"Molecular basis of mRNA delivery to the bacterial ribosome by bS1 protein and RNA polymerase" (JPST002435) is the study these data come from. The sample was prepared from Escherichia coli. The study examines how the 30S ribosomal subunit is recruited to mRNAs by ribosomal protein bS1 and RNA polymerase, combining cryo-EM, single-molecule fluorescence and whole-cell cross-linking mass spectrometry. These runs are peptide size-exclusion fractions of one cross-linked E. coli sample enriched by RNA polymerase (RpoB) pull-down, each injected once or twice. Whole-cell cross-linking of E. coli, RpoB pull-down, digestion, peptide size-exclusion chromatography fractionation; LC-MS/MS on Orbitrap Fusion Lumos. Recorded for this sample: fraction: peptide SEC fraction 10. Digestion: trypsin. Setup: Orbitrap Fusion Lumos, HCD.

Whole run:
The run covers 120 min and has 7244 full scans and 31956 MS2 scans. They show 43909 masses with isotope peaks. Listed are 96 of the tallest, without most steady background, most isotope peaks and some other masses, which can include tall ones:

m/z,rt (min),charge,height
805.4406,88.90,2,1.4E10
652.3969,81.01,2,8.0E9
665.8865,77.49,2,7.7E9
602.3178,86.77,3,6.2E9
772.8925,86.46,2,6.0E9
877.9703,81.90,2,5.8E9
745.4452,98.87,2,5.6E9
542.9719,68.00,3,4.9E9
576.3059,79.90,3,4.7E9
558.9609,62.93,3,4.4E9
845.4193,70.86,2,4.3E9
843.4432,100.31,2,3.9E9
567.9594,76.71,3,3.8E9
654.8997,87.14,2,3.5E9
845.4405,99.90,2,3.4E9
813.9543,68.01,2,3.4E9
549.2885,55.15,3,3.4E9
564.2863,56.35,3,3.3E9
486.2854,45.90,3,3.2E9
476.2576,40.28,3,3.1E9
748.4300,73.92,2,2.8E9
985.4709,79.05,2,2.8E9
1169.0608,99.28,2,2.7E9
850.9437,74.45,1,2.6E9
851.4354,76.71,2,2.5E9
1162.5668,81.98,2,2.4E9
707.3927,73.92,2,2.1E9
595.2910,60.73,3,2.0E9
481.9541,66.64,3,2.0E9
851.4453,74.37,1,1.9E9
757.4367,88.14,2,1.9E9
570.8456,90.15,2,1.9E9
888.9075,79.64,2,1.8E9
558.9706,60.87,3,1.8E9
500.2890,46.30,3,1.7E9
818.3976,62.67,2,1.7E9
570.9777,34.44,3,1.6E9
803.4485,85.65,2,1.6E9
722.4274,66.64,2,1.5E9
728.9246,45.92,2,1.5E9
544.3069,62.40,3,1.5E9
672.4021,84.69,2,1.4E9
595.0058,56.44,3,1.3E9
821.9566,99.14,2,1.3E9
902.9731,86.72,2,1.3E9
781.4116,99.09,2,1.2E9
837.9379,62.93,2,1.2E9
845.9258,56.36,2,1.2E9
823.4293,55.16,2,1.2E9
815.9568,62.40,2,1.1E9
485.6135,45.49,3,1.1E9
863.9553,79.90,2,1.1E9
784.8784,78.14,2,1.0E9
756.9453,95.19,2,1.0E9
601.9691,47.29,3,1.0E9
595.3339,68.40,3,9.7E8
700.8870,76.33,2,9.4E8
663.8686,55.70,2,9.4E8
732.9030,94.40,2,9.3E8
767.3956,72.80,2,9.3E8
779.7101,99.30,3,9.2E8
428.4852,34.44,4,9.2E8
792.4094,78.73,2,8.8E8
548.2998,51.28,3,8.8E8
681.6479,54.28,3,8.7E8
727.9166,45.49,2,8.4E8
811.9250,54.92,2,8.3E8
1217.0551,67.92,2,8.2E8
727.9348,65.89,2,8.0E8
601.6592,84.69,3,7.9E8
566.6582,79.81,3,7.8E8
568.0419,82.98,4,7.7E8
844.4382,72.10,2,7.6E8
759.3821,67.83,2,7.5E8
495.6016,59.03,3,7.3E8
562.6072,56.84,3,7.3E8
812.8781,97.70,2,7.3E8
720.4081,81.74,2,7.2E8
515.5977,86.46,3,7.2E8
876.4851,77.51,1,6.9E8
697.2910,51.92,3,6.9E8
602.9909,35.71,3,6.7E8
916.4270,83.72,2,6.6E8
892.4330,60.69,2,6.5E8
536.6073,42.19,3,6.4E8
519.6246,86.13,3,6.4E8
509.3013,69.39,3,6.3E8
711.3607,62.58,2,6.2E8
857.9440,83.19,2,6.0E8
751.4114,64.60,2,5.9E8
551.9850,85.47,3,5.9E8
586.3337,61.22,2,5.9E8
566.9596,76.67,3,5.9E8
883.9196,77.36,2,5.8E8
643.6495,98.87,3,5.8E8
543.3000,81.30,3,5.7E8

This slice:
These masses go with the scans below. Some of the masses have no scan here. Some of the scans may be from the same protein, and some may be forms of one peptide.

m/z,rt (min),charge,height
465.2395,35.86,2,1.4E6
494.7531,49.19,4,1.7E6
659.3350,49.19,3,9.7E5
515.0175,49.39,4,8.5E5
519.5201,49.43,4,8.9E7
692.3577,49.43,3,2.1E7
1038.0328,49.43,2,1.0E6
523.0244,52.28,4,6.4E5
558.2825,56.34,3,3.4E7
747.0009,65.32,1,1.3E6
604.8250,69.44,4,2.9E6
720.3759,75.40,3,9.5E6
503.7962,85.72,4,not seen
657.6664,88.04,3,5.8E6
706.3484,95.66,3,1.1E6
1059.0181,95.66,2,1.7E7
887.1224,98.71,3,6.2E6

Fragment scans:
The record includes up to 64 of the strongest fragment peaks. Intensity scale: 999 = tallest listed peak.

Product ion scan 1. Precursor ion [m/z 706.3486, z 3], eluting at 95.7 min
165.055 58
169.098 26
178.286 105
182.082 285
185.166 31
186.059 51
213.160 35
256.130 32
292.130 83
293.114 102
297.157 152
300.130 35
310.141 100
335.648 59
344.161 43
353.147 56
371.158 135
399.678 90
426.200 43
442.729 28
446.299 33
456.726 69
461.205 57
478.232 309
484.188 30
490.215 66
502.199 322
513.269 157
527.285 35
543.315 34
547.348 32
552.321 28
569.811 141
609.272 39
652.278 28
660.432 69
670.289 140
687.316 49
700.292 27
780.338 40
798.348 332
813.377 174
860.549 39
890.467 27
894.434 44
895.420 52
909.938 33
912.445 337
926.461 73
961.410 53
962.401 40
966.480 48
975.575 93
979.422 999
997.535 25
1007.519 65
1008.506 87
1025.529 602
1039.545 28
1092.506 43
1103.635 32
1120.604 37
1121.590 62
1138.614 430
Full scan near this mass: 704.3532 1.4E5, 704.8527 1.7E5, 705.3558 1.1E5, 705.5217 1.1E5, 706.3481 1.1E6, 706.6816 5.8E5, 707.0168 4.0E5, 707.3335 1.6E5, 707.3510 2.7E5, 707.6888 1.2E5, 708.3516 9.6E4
Suggested sequence: IVDAQGNDVLIPGTDMPAQY, 99%
Source protein: DNA-directed RNA polymerase subunit beta' (rpoC, P0A8T8)
Fragment ions:
169.098  internal PA
182.082  y1
185.166  a2
213.160  b2
256.130  internal PGT
292.130  y2-H2O
293.114  y2-NH3
297.157  internal PAQ
300.130  internal QGN
310.141  y2
371.158  internal PGTD
461.205  y4-NH3
478.232  y4
502.199  internal PGTDM
527.285  b5
609.272  y5
813.377  b8
894.434  b9-H2O
895.420  b9-NH3
912.445  b9
961.410  y9-H2O
962.401  y9-NH3
979.422  y9
997.535  a10
1007.519  b10-H2O
1008.506  b10-NH3
1025.529  b10
1092.506  y10
1120.604  b11-H2O
1121.590  b11-NH3
1138.614  b11

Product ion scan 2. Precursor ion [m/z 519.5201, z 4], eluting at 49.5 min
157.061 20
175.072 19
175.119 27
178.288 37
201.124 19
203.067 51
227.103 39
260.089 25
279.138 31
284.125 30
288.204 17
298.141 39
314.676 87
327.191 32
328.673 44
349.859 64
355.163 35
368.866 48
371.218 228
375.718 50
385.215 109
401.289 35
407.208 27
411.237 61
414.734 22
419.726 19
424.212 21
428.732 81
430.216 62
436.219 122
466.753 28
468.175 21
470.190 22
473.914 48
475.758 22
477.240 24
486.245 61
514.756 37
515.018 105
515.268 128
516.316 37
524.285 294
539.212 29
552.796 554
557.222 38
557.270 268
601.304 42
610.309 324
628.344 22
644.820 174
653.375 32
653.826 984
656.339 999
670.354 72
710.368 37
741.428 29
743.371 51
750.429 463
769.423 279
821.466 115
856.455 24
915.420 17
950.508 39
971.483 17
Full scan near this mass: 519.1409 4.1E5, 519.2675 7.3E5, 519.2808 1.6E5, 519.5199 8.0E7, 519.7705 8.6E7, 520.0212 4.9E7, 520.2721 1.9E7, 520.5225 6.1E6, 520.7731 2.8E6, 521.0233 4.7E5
Suggested sequence: VERGDVISDGPEAPHDILR, 99%
Source protein: DNA-directed RNA polymerase subunit beta' (rpoC, P0A8T8)
Fragment ions:
175.072  internal SD-CO
175.119  y1
201.124  a2
203.067  internal SD
227.103  internal PE
260.089  internal SDG
279.138  b5++
284.125  internal GPE
288.204  y2
298.141  internal PEA
327.191  y5++
328.673  b6++
349.859  y9+++
355.163  internal GPEA
368.866  y10+++
375.718  y6++
401.289  y3
407.208  y11+++
411.237  y7++
419.726  b8-H2O++
428.732  b8++
436.219  y12+++
466.753  y8-H2O++
473.914  y13+++
475.758  y8++
477.240  b9-H2O++
486.245  b9++
514.756  b10++
515.018  precursor-H2O++++
515.268  precursor-NH3++++
516.316  y4
524.285  y9++
552.796  y10++
557.270  b5
601.304  y11-H2O++
610.309  y11++
628.344  a6
644.820  y12-H2O++
653.375  y5
653.826  y12++
656.339  b6
710.368  y13++
741.428  a7
750.429  y6
769.423  b7
821.466  y7
856.455  b8
950.508  y8
971.483  b9

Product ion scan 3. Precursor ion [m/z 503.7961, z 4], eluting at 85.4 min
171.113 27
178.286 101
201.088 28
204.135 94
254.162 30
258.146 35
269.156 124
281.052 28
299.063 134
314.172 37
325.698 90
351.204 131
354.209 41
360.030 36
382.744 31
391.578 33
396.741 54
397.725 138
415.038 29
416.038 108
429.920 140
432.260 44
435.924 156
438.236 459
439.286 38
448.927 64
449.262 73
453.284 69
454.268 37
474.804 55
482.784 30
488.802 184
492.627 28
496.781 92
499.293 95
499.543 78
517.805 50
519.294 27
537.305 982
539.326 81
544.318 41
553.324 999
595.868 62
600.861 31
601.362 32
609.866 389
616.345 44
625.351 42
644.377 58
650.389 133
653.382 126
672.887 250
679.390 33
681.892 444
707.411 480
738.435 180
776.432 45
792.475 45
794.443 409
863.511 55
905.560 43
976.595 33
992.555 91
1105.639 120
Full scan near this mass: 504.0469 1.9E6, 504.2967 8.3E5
Suggested sequence: RPKEPAILAEISGIVSFGK, 99%
Source protein: DNA-directed RNA polymerase subunit beta' (rpoC, P0A8T8)
Fragment ions:
171.113  internal GI
201.088  internal AE
204.135  y2
254.162  b2
258.146  internal KE
269.156  y5++
314.172  internal LAE
325.698  y6++
351.204  y3
354.209  y7++
396.741  b7++
397.725  y8++
435.924  b12+++
438.236  y4
453.284  b8++
454.268  y9++
488.802  b9++
492.627  b14+++
499.293  precursor-H2O++++
499.543  precursor-NH3++++
519.294  y5-H2O
537.305  y5
544.318  b10-H2O++
553.324  b10++
600.861  b11-H2O++
601.362  b11-H2O++ 13C
609.866  b11++
644.377  b12-H2O++
650.389  y6
653.382  b12++
672.887  b13-H2O++
679.390  b6
681.892  b13++
707.411  y7
738.435  b14++
776.432  y8-H2O
792.475  b7
794.443  y8
905.560  b8
976.595  b9
1105.639  b10

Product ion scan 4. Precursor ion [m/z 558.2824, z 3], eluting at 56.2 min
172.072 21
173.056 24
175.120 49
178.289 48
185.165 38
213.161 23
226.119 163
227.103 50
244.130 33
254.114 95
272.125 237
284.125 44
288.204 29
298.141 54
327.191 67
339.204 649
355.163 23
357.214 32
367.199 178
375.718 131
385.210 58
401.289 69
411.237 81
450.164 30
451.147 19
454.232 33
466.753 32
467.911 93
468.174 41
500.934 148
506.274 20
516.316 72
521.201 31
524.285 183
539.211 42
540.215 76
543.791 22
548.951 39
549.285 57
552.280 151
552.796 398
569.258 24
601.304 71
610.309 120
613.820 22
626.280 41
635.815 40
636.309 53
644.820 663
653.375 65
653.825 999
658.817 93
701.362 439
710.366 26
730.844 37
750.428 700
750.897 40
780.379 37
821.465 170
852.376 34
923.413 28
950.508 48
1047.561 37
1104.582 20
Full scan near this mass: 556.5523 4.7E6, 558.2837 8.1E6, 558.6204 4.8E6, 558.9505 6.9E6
Compared with scan 2, this peptide measures about 402.23 Da lighter. Recurring here: scan 2's y6, y6++, y7, y7++, y8, y9++, y10++ and y11++. Moved by the same mass: that scan's b8 to 454.232 (b5 here), b9 to 569.258 (b6 here).
Suggested sequence: GDVIS[Dehydrated]DGPEAPHDILR, 65%; GDVISD[Dehydrated]GPEAPHDILR, 20%
Too few site-determining ions to place the modification firmly.
Source protein: DNA-directed RNA polymerase subunit beta' (rpoC, P0A8T8)
Fragment ions, assuming the first:
173.056  b2
175.120  y1
185.165  internal VI-CO
213.161  internal VI
227.103  internal PE
244.130  a3
254.114  b3-H2O
272.125  b3
284.125  internal GPE
288.204  y2
298.141  internal IS[Dehydrated]D
327.191  y5++
355.163  internal IS[Dehydrated]DG
357.214  a4
367.199  b4-H2O
375.718  y6++
385.210  b4
401.289  y3
411.237  y7++
454.232  b5
466.753  y8-H2O++
467.911  y13+++
500.934  y14+++
516.316  y4
524.285  y9++
543.791  y10-H2O++
552.280  precursor-H2O+++
552.796  y10++
569.258  b6
601.304  y11-H2O++
610.309  y11++
626.280  b7
635.815  y12-H2O++
636.309  y12-NH3++
644.820  y12++
653.375  y5
701.362  y13++
750.428  y6
750.897  y14++
821.465  y7
852.376  b9
923.413  b10
950.508  y8
1047.561  y9
1104.582  y10

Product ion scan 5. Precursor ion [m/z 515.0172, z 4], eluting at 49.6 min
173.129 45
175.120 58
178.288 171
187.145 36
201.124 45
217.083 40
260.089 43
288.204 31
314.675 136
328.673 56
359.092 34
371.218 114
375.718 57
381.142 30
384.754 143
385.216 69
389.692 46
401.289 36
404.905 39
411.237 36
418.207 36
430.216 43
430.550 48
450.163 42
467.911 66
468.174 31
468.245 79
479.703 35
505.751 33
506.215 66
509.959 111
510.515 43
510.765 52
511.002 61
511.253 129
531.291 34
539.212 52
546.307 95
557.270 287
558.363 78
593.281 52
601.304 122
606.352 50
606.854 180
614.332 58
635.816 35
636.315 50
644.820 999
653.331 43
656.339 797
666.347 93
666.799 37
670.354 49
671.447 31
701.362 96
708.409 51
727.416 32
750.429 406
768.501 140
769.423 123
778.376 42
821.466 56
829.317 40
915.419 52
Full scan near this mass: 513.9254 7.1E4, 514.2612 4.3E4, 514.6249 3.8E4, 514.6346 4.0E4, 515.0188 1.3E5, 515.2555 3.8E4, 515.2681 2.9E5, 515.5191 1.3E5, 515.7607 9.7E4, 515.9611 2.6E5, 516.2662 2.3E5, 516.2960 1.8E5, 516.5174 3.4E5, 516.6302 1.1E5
Compared with scan 2, this peptide measures about 18.01 Da lighter. Shared peaks include that scan's b7, y1, y2, y3, y6, y6++, y7 and y7++. Shifted by that mass, divided by the ion's charge: that scan's b10++ to 505.751, y11++ to 601.304, y12++ to 644.820, y12+++ to 430.216, y13++ to 701.362.
Suggested sequence: VERGDVISD[Dehydrated]GPEAPHDILR, 65%; VERGDVISDGPE[Dehydrated]APHDILR, 15%; VERGDVIS[Dehydrated]DGPEAPHDILR, 5%
Too few site-determining ions to place the modification firmly.
Source protein: DNA-directed RNA polymerase subunit beta' (rpoC, P0A8T8)
Fragment ions, assuming the first:
175.120  y1
201.124  a2
288.204  y2
328.673  b6++
375.718  y6++
381.142  internal D[Dehydrated]GPE
401.289  y3
411.237  y7++
430.216  y12+++
430.550  y12+++ 13C
467.911  y13+++
468.245  y13+++ 13C
505.751  b10++
510.515  precursor-H2O++++
510.765  precursor-NH3++++
557.270  b5
601.304  y11++
635.816  y12-H2O++
636.315  y12-H2O++ 13C
644.820  y12++
653.331  y18+++
656.339  b6
701.362  y13++
750.429  y6
769.423  b7
821.466  y7

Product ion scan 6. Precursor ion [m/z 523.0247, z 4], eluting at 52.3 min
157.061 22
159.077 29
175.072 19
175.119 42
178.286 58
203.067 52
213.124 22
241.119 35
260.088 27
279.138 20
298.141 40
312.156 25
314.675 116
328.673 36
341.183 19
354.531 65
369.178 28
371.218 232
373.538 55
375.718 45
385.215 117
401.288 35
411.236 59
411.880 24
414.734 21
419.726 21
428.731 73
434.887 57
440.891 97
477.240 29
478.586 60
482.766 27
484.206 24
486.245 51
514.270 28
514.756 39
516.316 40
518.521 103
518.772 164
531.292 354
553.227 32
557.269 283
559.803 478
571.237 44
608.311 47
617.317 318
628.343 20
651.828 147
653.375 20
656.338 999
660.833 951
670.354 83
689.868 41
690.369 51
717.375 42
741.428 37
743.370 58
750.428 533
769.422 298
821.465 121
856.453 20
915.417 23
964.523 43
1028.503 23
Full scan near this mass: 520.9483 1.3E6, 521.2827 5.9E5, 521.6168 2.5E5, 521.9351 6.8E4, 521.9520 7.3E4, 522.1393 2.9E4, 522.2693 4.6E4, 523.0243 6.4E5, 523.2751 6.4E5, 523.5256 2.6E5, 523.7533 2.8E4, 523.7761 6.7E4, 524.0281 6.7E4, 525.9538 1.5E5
Against scan 2, the neutral mass is about 14.02 Da heavier. The peaks in common include that scan's y1, y3, y4, y5, y6, y6++, y7 and y7++. Moved by the same mass, divided by the ion's charge: that scan's y8 to 964.523, y8++ to 482.766, y9++ to 531.292, y9+++ to 354.531, y10++ to 559.803.
Suggested sequence: VERGDVISDGPE[Methyl]APHDILR, 90%
Source protein: DNA-directed RNA polymerase subunit beta' (rpoC, P0A8T8)
Fragment ions:
175.072  internal SD-CO
175.119  y1
203.067  internal SD
213.124  internal PE[Methyl]-CO
241.119  internal PE[Methyl]
260.088  internal SDG
279.138  b5++
298.141  internal GPE[Methyl]
312.156  internal PE[Methyl]A
328.673  b6++
354.531  y9+++
369.178  internal GPE[Methyl]A
373.538  y10+++
375.718  y6++
401.288  y3
411.236  y7++
411.880  y11+++
419.726  b8-H2O++
428.731  b8++
440.891  y12+++
477.240  b9-H2O++
478.586  y13+++
482.766  y8++
486.245  b9++
514.756  b10++
516.316  y4
518.521  precursor-H2O++++
518.772  precursor-NH3++++
531.292  y9++
557.269  b5
559.803  y10++
608.311  y11-H2O++
617.317  y11++
628.343  a6
651.828  y12-H2O++
653.375  y5
656.338  b6
660.833  y12++
717.375  y13++
741.428  a7
750.428  y6
769.422  b7
821.465  y7
856.453  b8
964.523  y8
1028.503  b10

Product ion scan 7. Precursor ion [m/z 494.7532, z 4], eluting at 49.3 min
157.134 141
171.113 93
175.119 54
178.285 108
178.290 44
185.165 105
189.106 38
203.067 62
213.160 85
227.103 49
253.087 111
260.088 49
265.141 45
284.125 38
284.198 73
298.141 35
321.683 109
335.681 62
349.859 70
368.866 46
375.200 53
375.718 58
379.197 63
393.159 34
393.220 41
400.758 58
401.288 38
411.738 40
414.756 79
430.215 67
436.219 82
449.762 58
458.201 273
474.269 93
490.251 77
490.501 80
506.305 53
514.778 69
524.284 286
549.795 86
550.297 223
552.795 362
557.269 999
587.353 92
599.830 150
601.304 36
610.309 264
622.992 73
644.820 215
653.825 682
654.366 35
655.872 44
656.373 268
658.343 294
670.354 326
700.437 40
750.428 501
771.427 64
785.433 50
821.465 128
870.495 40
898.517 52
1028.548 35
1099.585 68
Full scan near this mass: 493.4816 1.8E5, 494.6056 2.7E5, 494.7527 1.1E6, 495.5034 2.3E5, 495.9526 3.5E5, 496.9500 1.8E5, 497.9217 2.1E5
Relative to scan 2, this peptide measures about 99.07 Da lighter. The peaks in common include that scan's y7, y9++, y9+++, y10++, y10+++, y11++, y12++ and y12+++. Moved by the same mass, divided by the ion's charge: that scan's b5 to 458.201 (b4 here), b6 to 557.269 (b5 here), b7 to 670.354 (b6 here), b8++ to 379.197 (b7++ here).
Suggested sequence: ERGDVISDGPEAPHDILR, 99%
Source protein: DNA-directed RNA polymerase subunit beta' (rpoC, P0A8T8)
Fragment ions:
175.119  y1
185.165  internal VI-CO
203.067  internal SD
213.160  internal VI
227.103  internal PE
260.088  internal SDG
284.125  internal GPE
298.141  internal PEA
335.681  b6++
349.859  y9+++
368.866  y10+++
375.718  y6++
379.197  b7++
401.288  y3
436.219  y12+++
458.201  b4
490.251  precursor-H2O++++
490.501  precursor-NH3++++
524.284  y9++
552.795  y10++
557.269  b5
601.304  b17+++
610.309  y11++
644.820  y12-H2O++
653.825  y12++
670.354  b6
750.428  y6
821.465  y7

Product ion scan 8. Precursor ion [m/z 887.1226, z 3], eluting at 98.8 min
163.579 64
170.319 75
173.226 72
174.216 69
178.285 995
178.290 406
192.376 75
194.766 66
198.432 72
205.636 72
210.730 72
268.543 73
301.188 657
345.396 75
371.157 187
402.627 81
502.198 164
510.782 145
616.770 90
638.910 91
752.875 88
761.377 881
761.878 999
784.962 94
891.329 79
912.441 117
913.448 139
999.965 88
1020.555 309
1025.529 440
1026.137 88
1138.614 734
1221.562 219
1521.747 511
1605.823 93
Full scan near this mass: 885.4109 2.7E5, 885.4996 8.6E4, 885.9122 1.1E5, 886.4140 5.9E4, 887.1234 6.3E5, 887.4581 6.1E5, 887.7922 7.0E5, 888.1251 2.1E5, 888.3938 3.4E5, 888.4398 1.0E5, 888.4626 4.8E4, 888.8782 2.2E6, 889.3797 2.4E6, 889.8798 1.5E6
Relative to scan 1, the neutral mass is about 542.32 Da heavier. Recurring here: scan 1's b9, b10 and b11. Shifted by that mass: that scan's y4 to 1020.555 (y9 here), y9 to 1521.747 (y14 here).
Suggested sequence: IVDAQGNDVLIPGTDMPAQYFLPGK, 60%
Source protein: DNA-directed RNA polymerase subunit beta' (rpoC, P0A8T8), if the peptide is right
Fragment ions:
301.188  y3
371.157  internal PGTD
502.198  internal PGTDM
510.782  y9++
761.377  y14++
761.878  y14++ 13C
912.441  b9
1020.555  y9
1025.529  b10
1138.614  b11
1521.747  y14

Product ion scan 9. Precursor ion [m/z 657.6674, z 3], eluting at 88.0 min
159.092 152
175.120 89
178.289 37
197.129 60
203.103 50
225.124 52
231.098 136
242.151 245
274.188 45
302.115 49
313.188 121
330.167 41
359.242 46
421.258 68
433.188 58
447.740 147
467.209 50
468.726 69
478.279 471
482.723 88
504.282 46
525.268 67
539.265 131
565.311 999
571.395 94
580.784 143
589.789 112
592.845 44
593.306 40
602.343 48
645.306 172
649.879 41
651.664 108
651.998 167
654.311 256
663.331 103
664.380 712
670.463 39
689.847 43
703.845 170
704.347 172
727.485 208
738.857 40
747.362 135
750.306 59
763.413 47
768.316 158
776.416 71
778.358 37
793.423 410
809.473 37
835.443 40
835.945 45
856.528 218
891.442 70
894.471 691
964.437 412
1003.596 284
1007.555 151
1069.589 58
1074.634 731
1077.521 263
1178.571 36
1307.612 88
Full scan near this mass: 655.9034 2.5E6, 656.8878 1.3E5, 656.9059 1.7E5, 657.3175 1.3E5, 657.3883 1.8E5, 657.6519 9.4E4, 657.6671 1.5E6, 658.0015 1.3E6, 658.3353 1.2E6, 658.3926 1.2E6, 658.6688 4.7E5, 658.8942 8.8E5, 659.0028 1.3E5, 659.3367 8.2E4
Suggested sequence: WDPHTMPVITEVSGFVR, 99%
Source protein: DNA-directed RNA polymerase subunit beta' (rpoC, P0A8T8)
Fragment ions:
159.092  imm. W
175.120  y1
197.129  internal PV
203.103  internal TE-CO
231.098  internal TE
274.188  y2
302.115  b2
330.167  internal TEV
421.258  y3
433.188  b7++
447.740  y8++
467.209  internal PHTM
478.279  y4
482.723  b8++
504.282  y9++
539.265  b9++
565.311  y5
580.784  b10-H2O++
589.789  b10++
602.343  y11++
645.306  b11-H2O++
651.664  precursor-H2O+++
651.998  precursor-NH3+++
654.311  b11++
663.331  internal PHTMPV
664.380  y6
703.845  b12++
704.347  b12++ 13C
747.362  b13++
750.306  b6-H2O
768.316  b6
793.423  y7
835.443  y15++
835.945  y15++ 13C
894.471  y8
964.437  b8
1007.555  y9
1077.521  b9
1178.571  b10
1307.612  b11

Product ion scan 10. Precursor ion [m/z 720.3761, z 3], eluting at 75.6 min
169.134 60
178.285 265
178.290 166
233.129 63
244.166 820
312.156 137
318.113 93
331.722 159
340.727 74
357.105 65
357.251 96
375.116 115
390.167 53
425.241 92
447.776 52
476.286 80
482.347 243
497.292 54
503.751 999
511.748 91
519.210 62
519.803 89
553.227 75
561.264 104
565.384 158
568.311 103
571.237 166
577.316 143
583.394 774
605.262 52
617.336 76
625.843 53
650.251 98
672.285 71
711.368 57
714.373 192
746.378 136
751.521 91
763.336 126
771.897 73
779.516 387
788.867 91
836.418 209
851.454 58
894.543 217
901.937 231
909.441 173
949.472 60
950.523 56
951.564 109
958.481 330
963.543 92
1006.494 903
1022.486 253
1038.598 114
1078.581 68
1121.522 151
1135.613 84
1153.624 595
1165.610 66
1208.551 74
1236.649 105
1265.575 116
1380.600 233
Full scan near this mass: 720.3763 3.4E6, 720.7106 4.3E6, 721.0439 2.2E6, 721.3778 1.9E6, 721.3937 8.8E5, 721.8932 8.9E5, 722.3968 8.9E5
Suggested sequence: RLVITPVDGSDPYEEMIPK, 99%
Source protein: DNA-directed RNA polymerase subunit beta' (rpoC, P0A8T8)
Fragment ions:
244.166  y2
312.156  internal PVD
331.722  b6-H2O++
340.727  b6++
357.251  y3
375.116  internal DGSD
390.167  internal PYE
447.776  b8++
476.286  b9++
482.347  b4
503.751  y8++
519.210  internal PYEE
519.803  b10++
561.264  y9++
565.384  b5-H2O
568.311  b11-H2O++
571.237  internal PVDGSD
577.316  b11++
583.394  b5
617.336  y5
625.843  b12++
650.251  internal PYEEM
714.373  precursor-H2O+++
746.378  y6
751.521  a7
763.336  internal PYEEMI
771.897  b14++
779.516  b7
788.867  y14++
836.418  b15++
894.543  b8
901.937  b16++
909.441  y7
949.472  b17-H2O++
951.564  b9
958.481  b17++
1006.494  y8
1038.598  b10
1121.522  y9
1135.613  b11-H2O
1153.624  b11
1208.551  y10
1265.575  y11
1380.600  y12

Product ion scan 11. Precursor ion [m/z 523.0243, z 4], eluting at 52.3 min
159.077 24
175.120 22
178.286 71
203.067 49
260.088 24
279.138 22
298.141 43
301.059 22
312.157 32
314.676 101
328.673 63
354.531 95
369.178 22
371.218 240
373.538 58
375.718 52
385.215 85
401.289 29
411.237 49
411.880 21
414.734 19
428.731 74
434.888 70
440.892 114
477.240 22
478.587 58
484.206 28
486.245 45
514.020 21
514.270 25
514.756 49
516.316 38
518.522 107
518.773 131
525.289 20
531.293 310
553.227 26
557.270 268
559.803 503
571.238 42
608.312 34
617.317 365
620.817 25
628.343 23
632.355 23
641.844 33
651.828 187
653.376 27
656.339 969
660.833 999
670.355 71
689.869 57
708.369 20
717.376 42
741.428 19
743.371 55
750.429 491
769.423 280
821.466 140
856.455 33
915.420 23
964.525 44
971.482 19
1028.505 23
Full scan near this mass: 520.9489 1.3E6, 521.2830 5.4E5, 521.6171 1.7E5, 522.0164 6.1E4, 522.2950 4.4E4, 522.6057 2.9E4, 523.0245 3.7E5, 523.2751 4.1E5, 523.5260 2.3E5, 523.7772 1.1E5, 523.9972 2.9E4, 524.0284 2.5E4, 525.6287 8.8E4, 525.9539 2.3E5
The same precursor as scan 6 and at about the same time. The peaks in common include scan 6's y10++, y10+++, y11++, y11+++, y12++, y12+++, y13++ and y13+++.
Suggested sequence: VERGDVISDGPE[Methyl]APHDILR, 90%
Source protein: DNA-directed RNA polymerase subunit beta' (rpoC, P0A8T8)
Fragment ions:
175.120  y1
203.067  internal SD
260.088  internal SDG
279.138  b5++
298.141  internal GPE[Methyl]
312.157  internal PE[Methyl]A
328.673  b6++
354.531  y9+++
369.178  internal GPE[Methyl]A
373.538  y10+++
375.718  y6++
401.289  y3
411.237  y7++
411.880  y11+++
428.731  b8++
440.892  y12+++
477.240  b9-H2O++
478.587  y13+++
486.245  b9++
514.756  b10++
516.316  y4
518.522  precursor-H2O++++
518.773  precursor-NH3++++
531.293  y9++
557.270  b5
559.803  y10++
608.312  y11-H2O++
617.317  y11++
628.343  a6
651.828  y12-H2O++
653.376  y5
656.339  b6
660.833  y12++
708.369  y13-H2O++
717.376  y13++
741.428  a7
750.429  y6
769.423  b7
821.466  y7
856.455  b8
964.525  y8
971.482  b9
1028.505  b10

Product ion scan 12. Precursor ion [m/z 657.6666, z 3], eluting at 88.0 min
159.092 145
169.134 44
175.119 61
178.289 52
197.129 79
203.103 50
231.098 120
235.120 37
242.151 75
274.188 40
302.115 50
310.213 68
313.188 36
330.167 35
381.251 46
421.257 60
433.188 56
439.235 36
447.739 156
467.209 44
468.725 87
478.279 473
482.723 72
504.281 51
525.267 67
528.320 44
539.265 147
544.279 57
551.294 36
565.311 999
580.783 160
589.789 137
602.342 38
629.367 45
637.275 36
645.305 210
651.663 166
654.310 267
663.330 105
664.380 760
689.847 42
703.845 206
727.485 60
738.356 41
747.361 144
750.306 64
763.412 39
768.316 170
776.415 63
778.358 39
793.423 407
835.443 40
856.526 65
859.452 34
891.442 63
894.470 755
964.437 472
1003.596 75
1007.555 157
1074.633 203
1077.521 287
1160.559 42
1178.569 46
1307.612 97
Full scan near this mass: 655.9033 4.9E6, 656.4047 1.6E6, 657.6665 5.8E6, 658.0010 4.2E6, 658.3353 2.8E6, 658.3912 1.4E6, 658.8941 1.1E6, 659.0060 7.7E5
Same precursor as scan 9 and at about the same time. Recurring here: scan 9's y6, y7, y8, y8++, y9, y9++, y11++ and y15++.
Suggested sequence: WDPHTMPVITEVSGFVR, 99%
Source protein: DNA-directed RNA polymerase subunit beta' (rpoC, P0A8T8)
Fragment ions:
159.092  imm. W
169.134  internal PV-CO
175.119  y1
197.129  internal PV
203.103  internal TE-CO
231.098  internal TE
235.120  internal PH
274.188  y2
302.115  b2
310.213  internal PVI
330.167  internal TEV
421.257  y3
433.188  b7++
447.739  y8++
467.209  internal PHTM
478.279  y4
482.723  b8++
504.281  y9++
539.265  b9++
565.311  y5
580.783  b10-H2O++
589.789  b10++
602.342  y11++
637.275  b5
645.305  b11-H2O++
651.663  precursor-H2O+++
654.310  b11++
663.330  internal PHTMPV
664.380  y6
703.845  b12++
738.356  b13-H2O++
747.361  b13++
750.306  b6-H2O
768.316  b6
793.423  y7
835.443  y15++
894.470  y8
964.437  b8
1007.555  y9
1077.521  b9
1160.559  b10-H2O
1178.569  b10
1307.612  b11

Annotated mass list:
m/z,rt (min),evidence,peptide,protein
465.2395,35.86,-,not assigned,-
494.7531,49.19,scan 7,ERGDVISDGPEAPHDILR,rpoC
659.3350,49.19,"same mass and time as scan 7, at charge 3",ERGDVISDGPEAPHDILR,rpoC
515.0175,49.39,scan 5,VERGDVISD[Dehydrated]GPEAPHDILR (site uncertain),rpoC
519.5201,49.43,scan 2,VERGDVISDGPEAPHDILR,rpoC
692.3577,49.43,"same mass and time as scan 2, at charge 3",VERGDVISDGPEAPHDILR,rpoC
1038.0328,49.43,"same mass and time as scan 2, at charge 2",VERGDVISDGPEAPHDILR,rpoC
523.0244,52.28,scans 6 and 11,VERGDVISDGPE[Methyl]APHDILR,rpoC
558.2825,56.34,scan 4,GDVIS[Dehydrated]DGPEAPHDILR (site uncertain),rpoC
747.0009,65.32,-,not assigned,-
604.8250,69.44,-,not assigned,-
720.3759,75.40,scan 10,RLVITPVDGSDPYEEMIPK,rpoC
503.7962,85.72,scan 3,RPKEPAILAEISGIVSFGK,rpoC
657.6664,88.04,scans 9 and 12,WDPHTMPVITEVSGFVR,rpoC
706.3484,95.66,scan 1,IVDAQGNDVLIPGTDMPAQY,rpoC
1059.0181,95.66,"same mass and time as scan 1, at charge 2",IVDAQGNDVLIPGTDMPAQY,rpoC
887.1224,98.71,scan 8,IVDAQGNDVLIPGTDMPAQYFLPGK (uncertain),"rpoC, if the peptide is right"

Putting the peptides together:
- Scans 1, 2, 3, 4, 5, 6, 7, 9, 10, 11 and 12: 7 peptides of DNA-directed RNA polymerase subunit beta' (rpoC, P0A8T8). These scans cover residues 1020-1036, 1080-1099, 1149-1167, 1174-1192 and 1204-1222 of its 1407 residues. Scan 8 may belong here too.